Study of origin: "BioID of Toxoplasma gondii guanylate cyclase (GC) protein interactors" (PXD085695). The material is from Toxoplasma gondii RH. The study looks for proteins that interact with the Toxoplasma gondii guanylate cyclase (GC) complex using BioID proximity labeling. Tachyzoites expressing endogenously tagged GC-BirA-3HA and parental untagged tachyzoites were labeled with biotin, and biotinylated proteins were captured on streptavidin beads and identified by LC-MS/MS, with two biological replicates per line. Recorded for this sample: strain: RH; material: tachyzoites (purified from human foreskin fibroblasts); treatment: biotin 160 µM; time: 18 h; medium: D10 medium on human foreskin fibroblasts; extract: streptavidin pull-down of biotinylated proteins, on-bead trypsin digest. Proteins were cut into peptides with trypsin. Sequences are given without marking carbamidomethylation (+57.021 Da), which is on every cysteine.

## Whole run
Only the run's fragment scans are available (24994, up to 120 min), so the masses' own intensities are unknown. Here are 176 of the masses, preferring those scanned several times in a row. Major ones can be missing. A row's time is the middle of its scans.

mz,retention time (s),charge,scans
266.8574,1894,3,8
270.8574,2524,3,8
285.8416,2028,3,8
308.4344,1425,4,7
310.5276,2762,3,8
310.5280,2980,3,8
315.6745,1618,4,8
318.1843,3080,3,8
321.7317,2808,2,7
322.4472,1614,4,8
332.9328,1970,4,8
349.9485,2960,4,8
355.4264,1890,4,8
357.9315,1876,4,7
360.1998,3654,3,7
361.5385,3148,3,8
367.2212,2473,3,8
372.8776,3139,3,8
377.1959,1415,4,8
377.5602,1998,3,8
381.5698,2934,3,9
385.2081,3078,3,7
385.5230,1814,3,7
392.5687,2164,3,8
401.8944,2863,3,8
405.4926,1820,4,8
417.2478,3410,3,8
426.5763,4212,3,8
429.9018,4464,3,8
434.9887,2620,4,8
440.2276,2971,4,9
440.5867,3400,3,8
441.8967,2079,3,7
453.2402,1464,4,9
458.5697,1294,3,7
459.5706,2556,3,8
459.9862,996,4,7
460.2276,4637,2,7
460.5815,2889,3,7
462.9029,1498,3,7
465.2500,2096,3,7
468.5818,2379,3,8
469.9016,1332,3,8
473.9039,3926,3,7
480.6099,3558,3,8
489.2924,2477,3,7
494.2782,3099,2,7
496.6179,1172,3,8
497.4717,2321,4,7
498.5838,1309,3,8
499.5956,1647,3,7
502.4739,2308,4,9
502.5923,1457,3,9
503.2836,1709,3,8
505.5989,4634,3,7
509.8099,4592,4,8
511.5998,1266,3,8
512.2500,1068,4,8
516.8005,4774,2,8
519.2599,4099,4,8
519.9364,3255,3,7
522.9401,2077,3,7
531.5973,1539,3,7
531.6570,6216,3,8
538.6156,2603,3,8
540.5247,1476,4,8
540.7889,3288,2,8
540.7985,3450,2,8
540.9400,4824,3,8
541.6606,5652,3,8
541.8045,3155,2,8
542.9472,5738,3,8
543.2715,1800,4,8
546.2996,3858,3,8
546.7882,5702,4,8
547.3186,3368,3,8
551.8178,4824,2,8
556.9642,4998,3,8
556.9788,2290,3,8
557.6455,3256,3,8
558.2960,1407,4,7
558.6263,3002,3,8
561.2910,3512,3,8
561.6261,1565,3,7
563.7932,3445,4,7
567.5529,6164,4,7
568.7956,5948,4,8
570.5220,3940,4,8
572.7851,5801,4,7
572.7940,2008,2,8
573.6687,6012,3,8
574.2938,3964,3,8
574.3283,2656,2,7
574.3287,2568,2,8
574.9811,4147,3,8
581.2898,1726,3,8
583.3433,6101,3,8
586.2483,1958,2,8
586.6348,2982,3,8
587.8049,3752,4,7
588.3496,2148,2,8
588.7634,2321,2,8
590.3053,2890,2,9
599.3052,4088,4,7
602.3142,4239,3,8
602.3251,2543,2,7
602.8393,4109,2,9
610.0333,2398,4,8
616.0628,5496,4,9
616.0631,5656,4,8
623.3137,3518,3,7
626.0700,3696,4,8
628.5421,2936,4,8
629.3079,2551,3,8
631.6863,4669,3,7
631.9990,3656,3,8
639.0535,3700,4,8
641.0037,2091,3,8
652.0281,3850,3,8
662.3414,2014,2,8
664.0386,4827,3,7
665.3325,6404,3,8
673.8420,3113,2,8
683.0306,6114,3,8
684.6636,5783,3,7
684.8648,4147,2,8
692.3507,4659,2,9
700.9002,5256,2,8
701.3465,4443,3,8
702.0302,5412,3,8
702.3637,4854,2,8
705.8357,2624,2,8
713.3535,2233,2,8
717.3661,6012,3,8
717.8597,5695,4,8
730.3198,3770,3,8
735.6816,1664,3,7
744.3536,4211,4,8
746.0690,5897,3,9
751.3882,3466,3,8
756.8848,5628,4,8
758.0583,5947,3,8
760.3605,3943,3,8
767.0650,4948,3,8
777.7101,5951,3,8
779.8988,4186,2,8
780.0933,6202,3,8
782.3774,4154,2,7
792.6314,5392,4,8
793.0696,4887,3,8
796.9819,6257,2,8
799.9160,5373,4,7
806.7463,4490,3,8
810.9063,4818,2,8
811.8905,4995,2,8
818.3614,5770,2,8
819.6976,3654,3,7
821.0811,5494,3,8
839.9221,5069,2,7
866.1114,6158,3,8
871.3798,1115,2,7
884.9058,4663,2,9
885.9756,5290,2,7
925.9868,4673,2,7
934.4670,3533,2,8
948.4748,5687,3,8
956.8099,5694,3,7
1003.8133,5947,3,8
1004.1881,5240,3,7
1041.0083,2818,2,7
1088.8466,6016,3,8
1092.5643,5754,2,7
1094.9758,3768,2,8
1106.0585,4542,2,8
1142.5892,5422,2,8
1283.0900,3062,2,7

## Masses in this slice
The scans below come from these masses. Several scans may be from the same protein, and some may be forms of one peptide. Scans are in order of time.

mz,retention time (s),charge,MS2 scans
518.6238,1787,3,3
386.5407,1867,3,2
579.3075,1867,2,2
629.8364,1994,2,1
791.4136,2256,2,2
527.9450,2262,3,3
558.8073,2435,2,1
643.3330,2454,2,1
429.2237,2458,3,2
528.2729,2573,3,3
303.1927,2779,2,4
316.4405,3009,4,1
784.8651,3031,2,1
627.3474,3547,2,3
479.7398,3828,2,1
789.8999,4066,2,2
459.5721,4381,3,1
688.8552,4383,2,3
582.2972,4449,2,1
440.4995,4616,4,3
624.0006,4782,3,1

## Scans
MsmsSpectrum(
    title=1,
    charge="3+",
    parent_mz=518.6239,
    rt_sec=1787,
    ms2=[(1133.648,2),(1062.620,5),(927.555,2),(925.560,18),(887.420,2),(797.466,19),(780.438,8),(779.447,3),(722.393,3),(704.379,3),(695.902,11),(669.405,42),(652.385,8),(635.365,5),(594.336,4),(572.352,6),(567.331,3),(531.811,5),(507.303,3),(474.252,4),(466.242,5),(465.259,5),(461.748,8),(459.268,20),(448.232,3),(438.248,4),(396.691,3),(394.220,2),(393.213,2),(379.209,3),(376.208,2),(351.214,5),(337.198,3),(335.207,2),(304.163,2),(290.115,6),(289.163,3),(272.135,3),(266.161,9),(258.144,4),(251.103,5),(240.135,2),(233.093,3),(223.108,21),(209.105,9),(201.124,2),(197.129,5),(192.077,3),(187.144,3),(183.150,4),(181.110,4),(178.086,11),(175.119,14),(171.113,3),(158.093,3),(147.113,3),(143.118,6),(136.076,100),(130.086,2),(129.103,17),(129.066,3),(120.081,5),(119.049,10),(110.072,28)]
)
Interpreted peaks: 175.12 y1 +R, 289.16 y2 +N, 459.27 y4 +GL, 572.35 y5 +L, 669.41 y6 +P, 335.21 y6++, 797.47 y7 +Q, 925.56 y8 +K, 1062.62 y9 +H, 531.81 y9++, 1133.65 y10 +A, 567.33 y10++, 652.39 y12++ +GI, 695.90 y13++ +S, 251.10 b2 +YS, 158.09 y1-NH3, 272.14 y2-NH3, 780.44 y7-NH3, 233.09 b2-H2O, 290.12 b3-H2O, 223.11 a2, 143.12 internal-GI-CO, 171.11 internal-GI, 181.11 internal-AH-CO, 209.11 internal-AH, 240.14 internal-SGI-H2O, 258.14 internal-SGI, 266.16 internal-HK, 337.20 internal-AHK, 379.21 internal-GIAH, 394.22 internal-HKQ, 465.26 internal-AHKQ, 110.07 Imm-H, 136.08 Imm-Y
Ranking:
#1 YSGIAHKQPLGLNR: 0.99
Protein: 60S ribosomal protein L28, putative (BN1205_026150, A0A0F7UWV9)

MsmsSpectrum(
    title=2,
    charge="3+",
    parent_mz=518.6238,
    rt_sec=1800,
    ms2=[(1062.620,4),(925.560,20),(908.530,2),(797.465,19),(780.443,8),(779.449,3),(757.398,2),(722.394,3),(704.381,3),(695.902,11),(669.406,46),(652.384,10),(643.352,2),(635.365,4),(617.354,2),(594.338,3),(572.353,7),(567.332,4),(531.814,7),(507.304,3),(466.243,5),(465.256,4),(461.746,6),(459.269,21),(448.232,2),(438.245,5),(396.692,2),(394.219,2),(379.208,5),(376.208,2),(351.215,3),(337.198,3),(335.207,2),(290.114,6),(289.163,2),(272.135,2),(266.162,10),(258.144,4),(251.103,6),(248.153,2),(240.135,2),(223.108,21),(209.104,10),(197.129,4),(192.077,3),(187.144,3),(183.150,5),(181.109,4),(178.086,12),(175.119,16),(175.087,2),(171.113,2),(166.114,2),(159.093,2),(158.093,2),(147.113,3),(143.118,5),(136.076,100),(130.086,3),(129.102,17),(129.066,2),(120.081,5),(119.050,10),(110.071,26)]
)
Same precursor as scan 1 and at about the same time. Shared peaks include scan 1's y6++, y7, y8, y9, y9++, y10++, y12++ and y13++.
Interpreted peaks: 175.12 y1 +R, 289.16 y2 +N, 459.27 y4 +GL, 572.35 y5 +L, 669.41 y6 +P, 335.21 y6++, 797.47 y7 +Q, 925.56 y8 +K, 1062.62 y9 +H, 531.81 y9++, 567.33 y10++ +A, 652.38 y12++ +GI, 695.90 y13++ +S, 251.10 b2 +YS, 757.40 b7, 379.21 b7++, 158.09 y1-NH3, 272.14 y2-NH3, 780.44 y7-NH3, 908.53 y8-NH3, 290.11 b3-H2O, 223.11 a2, 143.12 internal-GI-CO, 171.11 internal-GI, 181.11 internal-AH-CO, 209.10 internal-AH, 240.14 internal-SGI-H2O, 258.14 internal-SGI, 266.16 internal-HK, 337.20 internal-AHK, 394.22 internal-HKQ, 465.26 internal-AHKQ, 110.07 Imm-H, 136.08 Imm-Y
Ranking:
#1 YSGIAHKQPLGLNR: 0.99
Protein: 60S ribosomal protein L28, putative (BN1205_026150, A0A0F7UWV9)

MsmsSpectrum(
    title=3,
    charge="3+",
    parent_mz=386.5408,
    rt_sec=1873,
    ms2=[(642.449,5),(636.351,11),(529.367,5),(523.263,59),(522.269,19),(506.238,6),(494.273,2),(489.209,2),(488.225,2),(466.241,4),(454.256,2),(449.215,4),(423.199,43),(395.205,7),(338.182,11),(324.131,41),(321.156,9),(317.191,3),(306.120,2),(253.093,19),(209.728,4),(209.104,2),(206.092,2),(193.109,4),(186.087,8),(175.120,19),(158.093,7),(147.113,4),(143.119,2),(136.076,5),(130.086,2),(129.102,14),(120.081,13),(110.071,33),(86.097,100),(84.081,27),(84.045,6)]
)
Interpreted peaks: 175.12 y1 +R, 338.18 y2 +Y, 466.24 y3 +Q, 523.26 y4 +G, 636.35 y5 +I, 253.09 b2 +DH, 324.13 b3 +A, 423.20 b4 +V, 522.27 b5 +V, 158.09 y1-NH3, 321.16 y2-NH3, 449.22 y3-NH3, 506.24 y4-NH3, 306.12 b3-H2O, 395.21 a4, 494.27 a5, 186.09 internal-GQ, 209.10 internal-HA, 84.05 Imm-Q-NH3, 86.10 Imm-L/I, 110.07 Imm-H, 136.08 Imm-Y
Ranking:
#1 DHAVVIGQYR: 0.99
Protein: rRNA 2'-O-methyltransferase fibrillarin (BN1205_095540, B6K8L1)

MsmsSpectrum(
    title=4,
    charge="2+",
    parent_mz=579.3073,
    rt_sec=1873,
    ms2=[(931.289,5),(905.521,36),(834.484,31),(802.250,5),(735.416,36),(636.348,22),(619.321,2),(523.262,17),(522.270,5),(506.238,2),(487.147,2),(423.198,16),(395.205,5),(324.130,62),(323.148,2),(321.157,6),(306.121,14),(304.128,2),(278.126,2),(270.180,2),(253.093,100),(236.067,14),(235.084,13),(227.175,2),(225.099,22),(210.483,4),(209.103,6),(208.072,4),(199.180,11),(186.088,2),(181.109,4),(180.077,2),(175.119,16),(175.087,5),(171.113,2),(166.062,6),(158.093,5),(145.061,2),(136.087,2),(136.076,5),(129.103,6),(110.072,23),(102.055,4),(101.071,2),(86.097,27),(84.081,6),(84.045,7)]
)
The same neutral mass as scan 3, in a different charge state and at about the same time. Recurring here: scan 3's b2, b3, b4, b5, y1, y4 and y5.
Interpreted peaks: 175.12 y1 +R, 523.26 y4 +GQY, 636.35 y5 +I, 735.42 y6 +V, 834.48 y7 +V, 905.52 y8 +A, 253.09 b2 +DH, 324.13 b3 +A, 423.20 b4 +V, 522.27 b5 +V, 158.09 y1-NH3, 321.16 y2-NH3, 506.24 y4-NH3, 619.32 y5-NH3, 235.08 b2-H2O, 306.12 b3-H2O, 225.10 a2, 395.21 a4, 171.11 internal-AV, 181.11 internal-HA-CO, 186.09 internal-GQ, 209.10 internal-HA, 270.18 internal-AVV, 84.05 Imm-Q-NH3, 86.10 Imm-L/I, 101.07 Imm-Q, 110.07 Imm-H, 136.08 Imm-Y
Ranking:
#1 DHAVVIGQYR: 0.99
Protein: rRNA 2'-O-methyltransferase fibrillarin (BN1205_095540, B6K8L1)

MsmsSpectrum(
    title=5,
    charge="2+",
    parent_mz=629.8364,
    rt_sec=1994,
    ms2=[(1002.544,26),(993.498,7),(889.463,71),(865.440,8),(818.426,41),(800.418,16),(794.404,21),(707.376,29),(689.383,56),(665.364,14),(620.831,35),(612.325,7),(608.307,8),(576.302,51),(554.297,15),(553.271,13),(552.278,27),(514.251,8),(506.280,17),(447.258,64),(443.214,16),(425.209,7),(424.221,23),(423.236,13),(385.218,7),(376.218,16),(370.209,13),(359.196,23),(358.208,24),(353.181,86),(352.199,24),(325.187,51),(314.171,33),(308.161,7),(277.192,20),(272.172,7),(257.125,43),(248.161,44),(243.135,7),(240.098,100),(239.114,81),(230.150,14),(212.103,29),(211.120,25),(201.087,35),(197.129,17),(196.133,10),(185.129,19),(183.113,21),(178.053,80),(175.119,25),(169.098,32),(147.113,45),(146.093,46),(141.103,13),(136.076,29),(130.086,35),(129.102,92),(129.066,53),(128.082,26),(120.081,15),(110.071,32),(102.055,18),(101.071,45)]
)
Interpreted peaks: 147.11 y1 +K, 248.16 y2 +T, 376.22 y3 +Q, 447.26 y4 +A, 576.30 y5 +E, 689.38 y6 +I, 818.43 y7 +E, 889.46 y8 +A, 1002.54 y9 +I, 257.13 b2 +QQ, 370.21 b3 +I, 129.10 y1-H2O, 130.09 y1-NH3, 230.15 y2-H2O, 358.21 y3-H2O, 359.20 y3-NH3, 800.42 y7-H2O, 239.11 b2-H2O, 240.10 b2-NH3, 352.20 b3-H2O, 353.18 b3-NH3, 423.24 b4-H2O, 424.22 b4-NH3, 552.28 b5-H2O, 665.36 b6-H2O, 794.40 b7-H2O, 865.44 b8-H2O, 993.50 b9-H2O, 101.07 a1, 620.83 parent-H2O++, 185.13 internal-IA, 201.09 internal-AE, 243.14 internal-EI, 314.17 internal-IAE, 443.21 internal-AEIE, 102.06 Imm-E
Ranking:
#1 QQIAEIEAQTK: 0.99
Protein: Pre-mRNA processing splicing factor PRP8 (BN1205_023800, B6KJP5)

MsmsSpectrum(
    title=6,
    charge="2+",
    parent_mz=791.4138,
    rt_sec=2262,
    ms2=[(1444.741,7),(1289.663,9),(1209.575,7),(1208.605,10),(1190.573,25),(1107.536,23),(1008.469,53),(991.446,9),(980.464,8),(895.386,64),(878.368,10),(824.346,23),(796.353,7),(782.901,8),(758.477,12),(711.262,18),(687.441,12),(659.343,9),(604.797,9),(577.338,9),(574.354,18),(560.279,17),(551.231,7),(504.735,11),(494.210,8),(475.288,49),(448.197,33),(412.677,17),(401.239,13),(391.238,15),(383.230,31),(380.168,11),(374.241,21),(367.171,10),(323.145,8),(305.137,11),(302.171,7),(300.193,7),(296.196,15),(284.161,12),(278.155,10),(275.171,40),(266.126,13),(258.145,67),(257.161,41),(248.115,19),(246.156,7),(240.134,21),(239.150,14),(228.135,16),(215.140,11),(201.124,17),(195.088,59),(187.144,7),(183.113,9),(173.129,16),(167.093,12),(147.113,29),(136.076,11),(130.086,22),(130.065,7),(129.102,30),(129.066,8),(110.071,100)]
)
Interpreted peaks: 147.11 y1 +K, 275.17 y2 +Q, 374.24 y3 +V, 475.29 y4 +T, 574.35 y5 +V, 687.44 y6 +L, 758.48 y7 +A, 195.09 b2 +HG, 266.13 b3 +A, 380.17 b4 +N, 494.21 b5 +N, 551.23 b6 +G, 711.26 b7 +C, 824.35 b8 +I, 412.68 b8++, 895.39 b9 +A, 448.20 b9++, 1008.47 b10 +L, 504.74 b10++, 1107.54 b11 +V, 604.80 b12++ +T, 129.10 y1-H2O, 130.09 y1-NH3, 257.16 y2-H2O, 258.15 y2-NH3, 248.12 b3-H2O, 991.45 b10-NH3, 1190.57 b12-H2O, 167.09 a2, 796.35 a8, 782.90 parent-NH3++, 129.07 internal-GA, 173.13 internal-VT-CO, 183.11 internal-VT-H2O, 201.12 internal-VT, 228.14 internal-VQ, 300.19 internal-VTV, 110.07 Imm-H
Ranking:
#1 HGANNGCIALVTVQK: 0.99
Protein: 60S ribosomal protein L28, putative (BN1205_026150, A0A0F7UWV9)

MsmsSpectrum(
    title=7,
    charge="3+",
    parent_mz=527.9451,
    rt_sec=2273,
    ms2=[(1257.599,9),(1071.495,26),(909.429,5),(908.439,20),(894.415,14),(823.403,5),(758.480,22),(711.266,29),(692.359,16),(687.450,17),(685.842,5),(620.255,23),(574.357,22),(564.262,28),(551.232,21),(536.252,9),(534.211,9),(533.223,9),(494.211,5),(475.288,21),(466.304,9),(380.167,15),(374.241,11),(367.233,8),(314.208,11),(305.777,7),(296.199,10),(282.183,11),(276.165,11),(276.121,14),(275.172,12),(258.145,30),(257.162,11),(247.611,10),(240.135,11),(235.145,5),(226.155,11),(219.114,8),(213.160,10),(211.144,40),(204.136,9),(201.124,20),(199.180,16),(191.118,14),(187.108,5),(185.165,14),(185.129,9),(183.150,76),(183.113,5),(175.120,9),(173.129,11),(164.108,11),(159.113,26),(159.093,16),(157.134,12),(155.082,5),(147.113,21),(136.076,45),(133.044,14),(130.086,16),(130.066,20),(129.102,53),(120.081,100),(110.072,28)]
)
Same neutral mass as scan 6, in a different charge state and at about the same time. Shared peaks include that scan's b7, y1, y2, y3, y4, y5, y6 and y7.
Interpreted peaks: 147.11 y1 +K, 275.17 y2 +Q, 374.24 y3 +V, 475.29 y4 +T, 574.36 y5 +V, 687.45 y6 +L, 758.48 y7 +A, 380.17 b4, 494.21 b5 +N, 247.61 b5++, 551.23 b6 +G, 276.12 b6++, 711.27 b7 +C, 129.10 y1-H2O, 130.09 y1-NH3, 257.16 y2-H2O, 258.15 y2-NH3, 533.22 b6-H2O, 534.21 b6-NH3, 296.20 internal-LVT-H2O, 314.21 internal-LVT, 110.07 Imm-H, 133.04 Imm-C(cam)
Ranking:
#1 HGANNGCIALVTVQK: 0.99
Protein: 60S ribosomal protein L28, putative (BN1205_026150, A0A0F7UWV9)

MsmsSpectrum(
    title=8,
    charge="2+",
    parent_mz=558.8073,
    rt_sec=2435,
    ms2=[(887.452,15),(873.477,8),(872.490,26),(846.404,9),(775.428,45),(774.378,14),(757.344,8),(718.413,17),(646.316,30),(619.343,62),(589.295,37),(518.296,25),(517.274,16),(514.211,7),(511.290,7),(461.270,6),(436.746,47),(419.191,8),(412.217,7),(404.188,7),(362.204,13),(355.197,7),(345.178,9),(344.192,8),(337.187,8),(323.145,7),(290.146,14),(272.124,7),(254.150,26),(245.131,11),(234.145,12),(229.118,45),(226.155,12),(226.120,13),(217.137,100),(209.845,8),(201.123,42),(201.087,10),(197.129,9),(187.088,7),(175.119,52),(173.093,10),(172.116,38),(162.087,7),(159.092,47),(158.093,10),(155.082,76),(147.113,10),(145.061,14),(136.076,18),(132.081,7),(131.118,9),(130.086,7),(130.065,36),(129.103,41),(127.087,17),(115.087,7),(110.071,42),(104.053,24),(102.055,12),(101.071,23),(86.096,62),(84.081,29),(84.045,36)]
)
Interpreted peaks: 147.11 y1 +K, 234.15 y2 +S, 362.20 y3 +Q, 461.27 y4 +V, 518.30 y5 +G, 619.34 y6 +T, 718.41 y7 +V, 775.43 y8 +G, 872.49 y9 +P, 436.75 y9++, 245.13 b2 +ML, 129.10 y1-H2O, 130.09 y1-NH3, 344.19 y3-H2O, 345.18 y3-NH3, 217.14 a2, 254.15 internal-PGV, 355.20 internal-PGVT, 412.22 internal-PGVTG, 511.29 internal-PGVTGV, 84.05 Imm-Q-NH3, 84.08 Imm-K-NH3, 86.10 Imm-L/I, 101.07 Imm-Q, 104.05 Imm-M
Ranking:
#1 MLPGVTGVQSK: 0.99
Protein: Transmembrane protein (TGVEG_213910, V4ZEL4)

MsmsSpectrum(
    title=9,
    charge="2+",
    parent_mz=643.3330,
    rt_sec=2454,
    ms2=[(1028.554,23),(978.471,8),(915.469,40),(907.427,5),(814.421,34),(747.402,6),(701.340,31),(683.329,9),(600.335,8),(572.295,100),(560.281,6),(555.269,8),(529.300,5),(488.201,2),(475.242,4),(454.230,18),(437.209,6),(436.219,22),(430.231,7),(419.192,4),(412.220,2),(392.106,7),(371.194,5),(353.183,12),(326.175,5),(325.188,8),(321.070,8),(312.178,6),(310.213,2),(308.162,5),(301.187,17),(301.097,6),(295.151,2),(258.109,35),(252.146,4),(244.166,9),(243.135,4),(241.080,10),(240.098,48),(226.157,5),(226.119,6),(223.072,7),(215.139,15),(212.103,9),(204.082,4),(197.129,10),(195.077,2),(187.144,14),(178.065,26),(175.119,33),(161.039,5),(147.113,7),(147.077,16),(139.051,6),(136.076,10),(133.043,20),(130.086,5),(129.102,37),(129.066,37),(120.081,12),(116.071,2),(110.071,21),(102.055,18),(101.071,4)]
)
Interpreted peaks: 175.12 y1 +R, 312.18 y2 +H, 475.24 y3 +Y, 572.30 y4 +P, 701.34 y5 +E, 814.42 y6 +L, 915.47 y7 +T, 1028.55 y8 +L, 258.11 b2 +EQ, 371.19 b3 +L, 295.15 y2-NH3, 555.27 y4-NH3, 683.33 y5-H2O, 240.10 b2-H2O, 241.08 b2-NH3, 353.18 b3-H2O, 454.23 b4-H2O, 102.06 a1, 187.14 internal-LT-CO, 197.13 internal-LT-H2O, 215.14 internal-LT, 243.14 internal-LE, 101.07 Imm-Q, 110.07 Imm-H, 136.08 Imm-Y
Ranking:
#1 EQLTLEPYHR: 0.99
Protein: rRNA 2'-O-methyltransferase fibrillarin (BN1205_095540, B6K8L1)

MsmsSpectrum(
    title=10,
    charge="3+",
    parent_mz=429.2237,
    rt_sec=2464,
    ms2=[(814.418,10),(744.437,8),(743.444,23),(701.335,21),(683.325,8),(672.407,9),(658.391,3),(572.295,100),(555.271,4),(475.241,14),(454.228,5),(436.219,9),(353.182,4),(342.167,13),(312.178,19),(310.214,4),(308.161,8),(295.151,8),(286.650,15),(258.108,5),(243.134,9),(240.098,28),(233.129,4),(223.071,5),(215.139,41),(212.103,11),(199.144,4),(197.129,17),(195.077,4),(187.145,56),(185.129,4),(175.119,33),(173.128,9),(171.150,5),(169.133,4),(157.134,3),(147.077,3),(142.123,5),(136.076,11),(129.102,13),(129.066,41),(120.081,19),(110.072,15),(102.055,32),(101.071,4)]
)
Same neutral mass as scan 9, in a different charge state and at about the same time. Recurring here: that scan's b2, y1, y2, y3, y4, y5 and y6.
Interpreted peaks: 175.12 y1 +R, 312.18 y2 +H, 475.24 y3 +Y, 572.30 y4 +P, 286.65 y4++, 701.34 y5 +E, 814.42 y6 +L, 258.11 b2 +EQ, 295.15 y2-NH3, 555.27 y4-NH3, 683.33 y5-H2O, 342.17 y5-H2O++, 240.10 b2-H2O, 353.18 b3-H2O, 454.23 b4-H2O, 102.06 a1, 187.15 internal-LT-CO, 197.13 internal-LT-H2O, 215.14 internal-LT, 243.13 internal-LE, 101.07 Imm-Q, 110.07 Imm-H, 136.08 Imm-Y
Ranking:
#1 EQLTLEPYHR: 0.99
Protein: rRNA 2'-O-methyltransferase fibrillarin (BN1205_095540, B6K8L1)

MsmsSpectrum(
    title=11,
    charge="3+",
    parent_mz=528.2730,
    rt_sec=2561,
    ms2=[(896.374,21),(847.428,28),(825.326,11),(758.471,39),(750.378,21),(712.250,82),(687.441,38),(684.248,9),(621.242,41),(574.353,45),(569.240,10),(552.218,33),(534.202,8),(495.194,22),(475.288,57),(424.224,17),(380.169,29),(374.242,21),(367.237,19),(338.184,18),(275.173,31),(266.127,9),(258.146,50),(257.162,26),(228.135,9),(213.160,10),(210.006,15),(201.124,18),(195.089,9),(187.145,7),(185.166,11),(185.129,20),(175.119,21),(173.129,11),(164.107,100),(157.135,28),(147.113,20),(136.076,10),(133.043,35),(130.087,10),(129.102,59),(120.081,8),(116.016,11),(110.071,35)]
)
Against scan 7, this peptide measures about 0.98 Da heavier. Recurring here: scan 7's b4, y1, y2, y3, y4, y5, y6 and y7. Moved by the same mass: scan 7's b5 to 495.19, b6 to 552.22, b7 to 712.25.
Interpreted peaks: 147.11 y1 +K, 275.17 y2 +Q, 374.24 y3 +V, 475.29 y4 +T, 574.35 y5 +V, 687.44 y6 +L, 758.47 y7 +A, 195.09 b2 +HG, 266.13 b3 +A, 380.17 b4 +N, 495.19 b5 +N[Deamidated], 552.22 b6 +G, 712.25 b7 +C, 825.33 b8 +I, 896.37 b9 +A, 129.10 y1-H2O, 130.09 y1-NH3, 257.16 y2-H2O, 258.15 y2-NH3, 534.20 b6-H2O, 157.14 internal-IA-CO, 173.13 internal-VT-CO, 185.13 internal-IA, 185.17 internal-LV-CO, 201.12 internal-VT, 213.16 internal-LV, 228.14 internal-VQ, 110.07 Imm-H, 133.04 Imm-C(cam)
Ranking:
#1 HGANN[Deamidated]GCIALVTVQK: 0.98
Protein: 60S ribosomal protein L28, putative (BN1205_026150, A0A0F7UWV9)

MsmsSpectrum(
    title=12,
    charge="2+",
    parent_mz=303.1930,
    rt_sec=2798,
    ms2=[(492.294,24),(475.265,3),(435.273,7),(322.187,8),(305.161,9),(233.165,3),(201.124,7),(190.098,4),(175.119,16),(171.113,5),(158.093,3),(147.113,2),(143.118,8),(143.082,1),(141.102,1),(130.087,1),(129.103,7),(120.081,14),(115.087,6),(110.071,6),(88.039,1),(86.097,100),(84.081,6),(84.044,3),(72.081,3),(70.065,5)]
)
Interpreted peaks: none
Ranking: no reliable match

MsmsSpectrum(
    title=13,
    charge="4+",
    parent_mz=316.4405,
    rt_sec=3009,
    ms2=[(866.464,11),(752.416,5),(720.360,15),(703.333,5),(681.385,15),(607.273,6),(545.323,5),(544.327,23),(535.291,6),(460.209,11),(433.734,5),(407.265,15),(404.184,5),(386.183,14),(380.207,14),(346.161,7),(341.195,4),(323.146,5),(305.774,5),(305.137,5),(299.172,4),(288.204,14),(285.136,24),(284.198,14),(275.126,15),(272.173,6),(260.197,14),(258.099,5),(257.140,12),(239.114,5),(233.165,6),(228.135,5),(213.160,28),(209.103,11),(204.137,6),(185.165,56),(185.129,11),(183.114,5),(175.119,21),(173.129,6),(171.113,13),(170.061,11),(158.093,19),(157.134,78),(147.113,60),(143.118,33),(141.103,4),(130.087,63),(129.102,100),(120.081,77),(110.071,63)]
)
Interpreted peaks: 147.11 y1 +K, 260.20 y2 +L, 407.27 y3 +F, 204.14 y3++, 544.33 y4 +H, 681.39 y5 +H, 341.20 y5++, 752.42 y6 +A, 866.46 y7 +N, 433.73 y7++, 213.16 b2 +IV, 284.20 b3 +A, 129.10 y1-H2O, 130.09 y1-NH3, 185.17 a2, 143.12 internal-VA-CO, 157.13 internal-AL-CO, 171.11 internal-VA, 185.13 internal-AL, 209.10 internal-AH, 228.14 internal-LN, 257.14 internal-HF-CO, 275.13 internal-HH, 285.14 internal-HF, 299.17 internal-ALN, 323.15 internal-NAH, 346.16 internal-AHH, 460.21 internal-NAHH, 110.07 Imm-H, 120.08 Imm-F
Ranking:
#1 IVALNAHHFLK: 0.99
Protein: rRNA 2'-O-methyltransferase fibrillarin (BN1205_095540, B6K8L1)

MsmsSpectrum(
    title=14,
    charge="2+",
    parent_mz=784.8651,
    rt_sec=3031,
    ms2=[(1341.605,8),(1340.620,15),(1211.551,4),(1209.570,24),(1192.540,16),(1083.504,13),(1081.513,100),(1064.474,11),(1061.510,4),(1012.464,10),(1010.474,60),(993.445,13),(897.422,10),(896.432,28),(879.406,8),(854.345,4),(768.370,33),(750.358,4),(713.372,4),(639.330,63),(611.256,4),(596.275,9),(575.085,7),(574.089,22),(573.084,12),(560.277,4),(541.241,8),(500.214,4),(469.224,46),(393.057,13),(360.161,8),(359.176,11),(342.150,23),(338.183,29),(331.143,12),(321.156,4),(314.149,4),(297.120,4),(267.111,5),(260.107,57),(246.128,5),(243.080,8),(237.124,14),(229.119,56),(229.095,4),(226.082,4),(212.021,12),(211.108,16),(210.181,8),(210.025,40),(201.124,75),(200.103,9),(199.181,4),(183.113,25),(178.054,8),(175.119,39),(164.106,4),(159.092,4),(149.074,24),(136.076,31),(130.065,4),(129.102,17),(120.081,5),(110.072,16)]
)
Interpreted peaks: 175.12 y1 +R, 338.18 y2 +Y, 469.22 y3 +M, 639.33 y5 +GI, 768.37 y6 +E, 896.43 y7 +Q, 1010.47 y8 +N, 1081.51 y9 +A, 1209.57 y10 +Q, 1340.62 y11 +M, 229.12 b2 +EV, 360.16 b3 +M, 321.16 y2-NH3, 750.36 y6-H2O, 879.41 y7-NH3, 993.45 y8-NH3, 1192.54 y10-NH3, 211.11 b2-H2O, 342.15 b3-H2O, 541.24 b5-H2O, 201.12 a2, 200.10 internal-QA, 260.11 internal-MQ, 314.15 internal-QAN, 331.14 internal-MQA, 359.18 internal-VMQ, 136.08 Imm-Y
Ranking:
#1 EVMQANQEGIMYR: 0.99
Protein: CRAL/TRIO domain-containing protein (BN1205_005570, B6KGQ8)

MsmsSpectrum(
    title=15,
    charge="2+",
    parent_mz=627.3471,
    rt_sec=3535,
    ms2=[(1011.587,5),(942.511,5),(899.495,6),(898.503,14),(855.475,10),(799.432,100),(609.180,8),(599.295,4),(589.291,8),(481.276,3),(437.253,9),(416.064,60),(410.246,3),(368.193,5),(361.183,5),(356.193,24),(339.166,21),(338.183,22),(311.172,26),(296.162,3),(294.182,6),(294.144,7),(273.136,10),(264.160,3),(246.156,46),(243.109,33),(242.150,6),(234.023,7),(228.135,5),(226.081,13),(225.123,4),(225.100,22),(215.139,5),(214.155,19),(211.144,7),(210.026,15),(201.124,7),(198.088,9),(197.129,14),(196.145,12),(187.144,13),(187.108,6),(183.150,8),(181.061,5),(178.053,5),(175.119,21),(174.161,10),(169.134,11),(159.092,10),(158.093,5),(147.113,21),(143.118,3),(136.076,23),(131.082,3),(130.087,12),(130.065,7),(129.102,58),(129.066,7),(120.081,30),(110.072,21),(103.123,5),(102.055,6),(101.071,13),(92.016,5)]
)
Interpreted peaks: 175.12 y1 +R, 246.16 y2 +A, 361.18 y3 +D, 589.29 y5 +VE, 799.43 y7 +PI, 898.50 y8 +V, 1011.59 y9 +I, 243.11 b2 +QN, 356.19 b3 +I, 158.09 y1-NH3, 225.10 b2-H2O, 226.08 b2-NH3, 338.18 b3-H2O, 339.17 b3-NH3, 437.25 b4-H2O, 101.07 a1, 169.13 internal-VP-CO, 183.15 internal-PI-CO, 197.13 internal-VP, 211.14 internal-PI, 228.14 internal-NI, 102.06 Imm-E
Ranking:
#1 QNIVPIVEDAR: 0.99
Protein: rRNA 2'-O-methyltransferase fibrillarin (BN1205_095540, B6K8L1)

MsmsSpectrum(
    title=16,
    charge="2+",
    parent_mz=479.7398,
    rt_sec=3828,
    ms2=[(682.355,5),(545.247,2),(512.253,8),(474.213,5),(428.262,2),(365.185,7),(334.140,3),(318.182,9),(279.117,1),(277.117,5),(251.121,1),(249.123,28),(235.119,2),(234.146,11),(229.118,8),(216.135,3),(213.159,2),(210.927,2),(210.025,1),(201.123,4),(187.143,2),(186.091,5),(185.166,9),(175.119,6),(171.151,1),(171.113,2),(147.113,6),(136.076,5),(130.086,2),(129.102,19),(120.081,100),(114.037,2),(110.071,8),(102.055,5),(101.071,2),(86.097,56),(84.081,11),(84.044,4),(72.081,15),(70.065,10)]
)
Interpreted peaks: 147.11 y1 +K, 234.15 y2 +S, 365.19 y3 +M, 512.25 y4 +F, 682.36 y6 +GI, 277.12 b2 +FE, 334.14 b3 +G, 129.10 y1-H2O, 130.09 y1-NH3, 216.14 y2-H2O, 249.12 a2, 171.11 internal-GI, 251.12 internal-FM-CO, 279.12 internal-FM, 318.18 internal-GIF, 84.04 Imm-E-H2O, 84.08 Imm-K-NH3, 86.10 Imm-L/I, 102.06 Imm-E, 120.08 Imm-F
Ranking:
#1 FEGIFMSK: 0.99
Protein: rRNA 2'-O-methyltransferase fibrillarin (BN1205_095540, B6K8L1)

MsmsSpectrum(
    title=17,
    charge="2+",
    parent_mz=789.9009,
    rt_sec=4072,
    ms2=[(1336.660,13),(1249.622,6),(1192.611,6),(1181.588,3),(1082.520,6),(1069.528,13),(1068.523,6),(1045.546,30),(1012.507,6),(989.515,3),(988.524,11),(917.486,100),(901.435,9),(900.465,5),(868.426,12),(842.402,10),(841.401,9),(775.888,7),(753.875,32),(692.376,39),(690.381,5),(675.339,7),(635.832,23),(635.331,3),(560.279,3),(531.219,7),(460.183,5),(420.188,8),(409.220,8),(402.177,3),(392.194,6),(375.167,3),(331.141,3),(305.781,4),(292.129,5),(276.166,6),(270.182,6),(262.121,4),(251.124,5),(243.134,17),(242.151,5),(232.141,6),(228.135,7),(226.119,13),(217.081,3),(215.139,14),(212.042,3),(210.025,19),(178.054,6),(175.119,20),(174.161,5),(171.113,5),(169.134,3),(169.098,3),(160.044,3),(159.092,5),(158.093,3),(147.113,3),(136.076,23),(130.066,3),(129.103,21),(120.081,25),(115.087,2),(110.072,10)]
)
Interpreted peaks: 175.12 y1 +R, 409.22 y3 +FS, 692.38 y6 +PSV, 917.49 y8 +PQ, 988.52 y9 +A, 1045.55 y10 +G, 1192.61 y11 +F, 1249.62 y12 +G, 1336.66 y13 +S, 243.13 b2 +IE, 158.09 y1-NH3, 392.19 y3-NH3, 675.34 y6-NH3, 900.47 y8-NH3, 215.14 a2, 169.10 internal-AP, 217.08 internal-ES, 226.12 internal-PQ, 262.12 internal-GFG, 292.13 internal-SGF, 120.08 Imm-F
Ranking:
#1 IESGFGAPQPSVFSR: 0.99
Protein: Pre-mRNA processing splicing factor PRP8 (BN1205_023800, B6KJP5)

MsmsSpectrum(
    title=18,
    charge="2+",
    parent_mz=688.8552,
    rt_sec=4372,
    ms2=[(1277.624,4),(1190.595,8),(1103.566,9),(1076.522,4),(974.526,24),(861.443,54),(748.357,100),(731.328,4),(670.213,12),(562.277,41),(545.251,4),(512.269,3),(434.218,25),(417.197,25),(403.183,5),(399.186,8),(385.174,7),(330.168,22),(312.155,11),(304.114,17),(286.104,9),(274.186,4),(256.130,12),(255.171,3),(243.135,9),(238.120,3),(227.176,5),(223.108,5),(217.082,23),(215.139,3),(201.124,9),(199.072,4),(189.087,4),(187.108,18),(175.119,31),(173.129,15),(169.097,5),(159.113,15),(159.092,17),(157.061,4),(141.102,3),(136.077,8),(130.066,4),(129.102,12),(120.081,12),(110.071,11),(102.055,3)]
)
Interpreted peaks: 175.12 y1 +R, 274.19 y2 +V, 434.22 y3 +C, 562.28 y4 +Q, 748.36 y5 +W, 861.44 y6 +L, 974.53 y7 +L, 1103.57 y8 +E, 1190.60 y9 +S, 1277.62 y10 +S, 187.11 b2 +VS, 403.18 b4 +SE, 545.25 y4-NH3, 731.33 y5-NH3, 169.10 b2-H2O, 256.13 b3-H2O, 385.17 b4-H2O, 159.11 a2, 189.09 internal-SE-CO, 199.07 internal-SE-H2O, 215.14 internal-EL-CO, 217.08 internal-SE, 227.18 internal-LL, 243.14 internal-EL, 286.10 internal-SSE-H2O, 304.11 internal-SSE, 312.16 internal-SEL-H2O, 330.17 internal-SEL, 417.20 internal-SSEL, 102.06 Imm-E, 159.09 Imm-W
Ranking:
#1 VSSELLWQCVR: 0.99
Protein: 60S ribosomal protein L28, putative (BN1205_026150, A0A0F7UWV9)

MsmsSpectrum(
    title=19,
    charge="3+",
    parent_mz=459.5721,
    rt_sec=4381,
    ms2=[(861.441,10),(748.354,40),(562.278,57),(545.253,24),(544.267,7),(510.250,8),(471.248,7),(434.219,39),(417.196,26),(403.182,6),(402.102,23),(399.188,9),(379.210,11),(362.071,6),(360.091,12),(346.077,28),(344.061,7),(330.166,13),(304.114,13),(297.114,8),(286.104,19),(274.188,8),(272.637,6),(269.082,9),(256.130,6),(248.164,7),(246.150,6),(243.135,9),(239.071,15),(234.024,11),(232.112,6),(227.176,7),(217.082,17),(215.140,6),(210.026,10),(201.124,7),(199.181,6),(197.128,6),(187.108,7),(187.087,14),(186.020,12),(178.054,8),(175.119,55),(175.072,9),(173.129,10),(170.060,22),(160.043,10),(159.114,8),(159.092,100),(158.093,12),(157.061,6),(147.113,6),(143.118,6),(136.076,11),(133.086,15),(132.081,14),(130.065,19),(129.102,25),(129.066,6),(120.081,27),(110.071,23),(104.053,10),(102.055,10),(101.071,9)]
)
Same neutral mass as scan 18, in a different charge state and at about the same time. The peaks in common include that scan's b2, b4, y1, y2, y3, y4, y5 and y6.
Interpreted peaks: 175.12 y1 +R, 274.19 y2 +V, 434.22 y3 +C, 562.28 y4 +Q, 748.35 y5 +W, 861.44 y6 +L, 187.11 b2 +VS, 403.18 b4 +SE, 158.09 y1-NH3, 417.20 y3-NH3, 544.27 y4-H2O, 545.25 y4-NH3, 256.13 b3-H2O, 159.11 a2, 157.06 internal-SS-H2O, 175.07 internal-SS, 199.18 internal-LL-CO, 215.14 internal-EL-CO, 217.08 internal-SE, 227.18 internal-LL, 243.14 internal-EL, 286.10 internal-SSE-H2O, 304.11 internal-SSE, 330.17 internal-SEL, 101.07 Imm-Q, 102.06 Imm-E, 159.09 Imm-W
Ranking:
#1 VSSELLWQCVR: 0.99
Protein: 60S ribosomal protein L28, putative (BN1205_026150, A0A0F7UWV9)

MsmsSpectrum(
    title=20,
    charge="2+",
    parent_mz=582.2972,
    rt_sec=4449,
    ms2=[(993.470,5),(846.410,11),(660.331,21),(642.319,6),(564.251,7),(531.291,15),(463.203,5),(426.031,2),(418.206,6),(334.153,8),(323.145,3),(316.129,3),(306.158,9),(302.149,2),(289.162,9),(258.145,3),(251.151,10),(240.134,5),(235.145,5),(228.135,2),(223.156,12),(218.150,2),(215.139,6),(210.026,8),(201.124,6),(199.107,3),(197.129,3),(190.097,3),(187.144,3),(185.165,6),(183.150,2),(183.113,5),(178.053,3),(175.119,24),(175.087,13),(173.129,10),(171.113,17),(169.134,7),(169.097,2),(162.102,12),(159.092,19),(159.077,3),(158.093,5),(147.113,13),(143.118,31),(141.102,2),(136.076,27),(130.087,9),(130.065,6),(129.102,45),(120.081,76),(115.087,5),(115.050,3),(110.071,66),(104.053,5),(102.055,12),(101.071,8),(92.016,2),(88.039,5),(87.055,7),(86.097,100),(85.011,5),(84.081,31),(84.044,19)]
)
Interpreted peaks: 175.12 y1 +R, 289.16 y2 +N, 418.21 y3 +E, 531.29 y4 +I, 660.33 y5 +E, 846.41 y6 +W, 993.47 y7 +F, 171.11 b2 +AV, 158.09 y1-NH3, 642.32 y5-H2O, 143.12 a2, 306.16 internal-FW-CO, 316.13 internal-WE, 334.15 internal-FW, 84.04 Imm-E-H2O, 86.10 Imm-L/I, 87.06 Imm-N, 102.06 Imm-E, 120.08 Imm-F, 159.09 Imm-W
Ranking:
#1 AVFWEIENR: 0.99
Protein: Pre-mRNA processing splicing factor PRP8 (BN1205_023800, B6KJP5)

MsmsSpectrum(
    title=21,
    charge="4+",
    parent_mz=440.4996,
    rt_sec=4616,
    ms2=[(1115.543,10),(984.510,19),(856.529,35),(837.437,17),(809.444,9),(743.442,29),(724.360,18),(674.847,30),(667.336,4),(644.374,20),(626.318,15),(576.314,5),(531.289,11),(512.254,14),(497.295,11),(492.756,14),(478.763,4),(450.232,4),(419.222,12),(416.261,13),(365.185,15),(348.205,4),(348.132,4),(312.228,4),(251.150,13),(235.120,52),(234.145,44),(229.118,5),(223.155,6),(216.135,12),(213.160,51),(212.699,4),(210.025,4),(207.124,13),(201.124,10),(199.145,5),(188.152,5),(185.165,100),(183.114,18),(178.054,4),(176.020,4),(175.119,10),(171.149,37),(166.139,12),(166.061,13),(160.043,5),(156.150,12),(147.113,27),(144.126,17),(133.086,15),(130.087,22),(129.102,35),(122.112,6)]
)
Compared with scan 16, the neutral mass is about 800.50 Da heavier. Shared peaks include that scan's y1, y2, y3 and y4.
Interpreted peaks: 147.11 y1 +K, 234.15 y2 +S, 365.19 y3 +M, 512.25 y4 +F, 626.32 y10++, 674.85 y11++ +P, 450.23 y11+++, 213.16 b2 +VL, 312.23 b3 +V, 129.10 y1-H2O, 130.09 y1-NH3, 216.14 y2-H2O, 185.17 a2, 667.34 internal-PHRFE
Ranking:
#1 VLVVPHRFEGIFMSK: 0.99
Protein: rRNA 2'-O-methyltransferase fibrillarin (BN1205_095540, B6K8L1)

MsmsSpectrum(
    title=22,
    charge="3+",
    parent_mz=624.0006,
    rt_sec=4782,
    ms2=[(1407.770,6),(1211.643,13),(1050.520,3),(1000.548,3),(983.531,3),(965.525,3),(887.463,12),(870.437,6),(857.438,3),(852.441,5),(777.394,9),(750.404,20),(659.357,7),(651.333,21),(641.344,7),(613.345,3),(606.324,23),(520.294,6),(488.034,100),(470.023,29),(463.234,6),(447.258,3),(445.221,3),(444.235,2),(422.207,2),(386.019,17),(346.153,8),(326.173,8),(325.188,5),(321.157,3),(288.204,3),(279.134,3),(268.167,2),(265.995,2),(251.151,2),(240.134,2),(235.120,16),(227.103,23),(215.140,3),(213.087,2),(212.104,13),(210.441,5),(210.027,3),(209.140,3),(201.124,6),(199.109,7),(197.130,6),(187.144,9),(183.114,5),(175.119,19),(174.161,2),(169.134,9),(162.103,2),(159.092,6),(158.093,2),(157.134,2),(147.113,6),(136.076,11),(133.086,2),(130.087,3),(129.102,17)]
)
Interpreted peaks: 175.12 y1 +R, 288.20 y2 +L, 520.29 y4 +MT, 651.33 y5 +M, 326.17 y5++, 750.40 y6 +V, 887.46 y7 +H, 444.24 y7++, 1000.55 y8 +L, 1211.64 y10 +PN, 606.32 y10++, 1407.77 y12 +PV, 235.12 b2 +HP, 463.23 b4 +EV, 659.36 b6 +PV, 983.53 b9 +PNL, 158.09 y1-NH3, 346.15 b3-H2O, 445.22 b4-H2O, 641.34 b6-H2O, 852.44 b8-H2O, 965.53 b9-H2O, 325.19 internal-PNL
Ranking:
#1 HPEVPVPNLHVMMTLR: 0.99
Protein: Ribosomal protein RPS10 (BN1205_055450, B9PX63)

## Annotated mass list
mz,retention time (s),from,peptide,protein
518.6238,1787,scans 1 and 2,YSGIAHKQPLGLNR,"60S ribosomal protein L28, putative (A0A0F7UWV9)"
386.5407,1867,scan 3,DHAVVIGQYR,rRNA 2'-O-methyltransferase fibrillarin (B6K8L1)
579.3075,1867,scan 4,DHAVVIGQYR,rRNA 2'-O-methyltransferase fibrillarin (B6K8L1)
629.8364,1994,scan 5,QQIAEIEAQTK,Pre-mRNA processing splicing factor PRP8 (B6KJP5)
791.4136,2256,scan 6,HGANNGCIALVTVQK,"60S ribosomal protein L28, putative (A0A0F7UWV9)"
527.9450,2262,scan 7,HGANNGCIALVTVQK,"60S ribosomal protein L28, putative (A0A0F7UWV9)"
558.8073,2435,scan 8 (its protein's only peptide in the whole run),MLPGVTGVQSK,Transmembrane protein (V4ZEL4) (rests on one peptide)
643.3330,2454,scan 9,EQLTLEPYHR,rRNA 2'-O-methyltransferase fibrillarin (B6K8L1)
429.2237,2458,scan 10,EQLTLEPYHR,rRNA 2'-O-methyltransferase fibrillarin (B6K8L1)
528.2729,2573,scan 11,HGANN[Deamidated]GCIALVTVQK,"60S ribosomal protein L28, putative (A0A0F7UWV9)"
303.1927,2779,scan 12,unknown,-
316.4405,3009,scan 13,IVALNAHHFLK,rRNA 2'-O-methyltransferase fibrillarin (B6K8L1)
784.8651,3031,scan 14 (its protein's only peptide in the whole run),EVMQANQEGIMYR,CRAL/TRIO domain-containing protein (B6KGQ8) (rests on one peptide)
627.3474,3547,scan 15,QNIVPIVEDAR,rRNA 2'-O-methyltransferase fibrillarin (B6K8L1)
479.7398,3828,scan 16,FEGIFMSK,rRNA 2'-O-methyltransferase fibrillarin (B6K8L1)
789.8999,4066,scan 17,IESGFGAPQPSVFSR,Pre-mRNA processing splicing factor PRP8 (B6KJP5)
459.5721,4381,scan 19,VSSELLWQCVR,"60S ribosomal protein L28, putative (A0A0F7UWV9)"
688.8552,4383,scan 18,VSSELLWQCVR,"60S ribosomal protein L28, putative (A0A0F7UWV9)"
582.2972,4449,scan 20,AVFWEIENR,Pre-mRNA processing splicing factor PRP8 (B6KJP5)
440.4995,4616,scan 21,VLVVPHRFEGIFMSK,rRNA 2'-O-methyltransferase fibrillarin (B6K8L1)
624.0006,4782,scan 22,HPEVPVPNLHVMMTLR,Ribosomal protein RPS10 (B9PX63)

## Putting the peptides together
- Scans 1, 2, 6, 7, 11, 18 and 19: 3 peptides of 60S ribosomal protein L28, putative (BN1205_026150, A0A0F7UWV9). These scans cover residues 2-12 and 41-69 of its 129 residues.
- Scans 3, 4, 9, 10, 13, 15, 16 and 21: 6 peptides of rRNA 2'-O-methyltransferase fibrillarin (BN1205_095540, B6K8L1). These scans cover residues 69-83, 192-202, 229-239 and 279-298 of its 304 residues.
- Scans 5, 17 and 20: 3 peptides of Pre-mRNA processing splicing factor PRP8 (BN1205_023800, B6KJP5). These scans cover residues 185-199, 1354-1362 and 2226-2236 of its 2538 residues.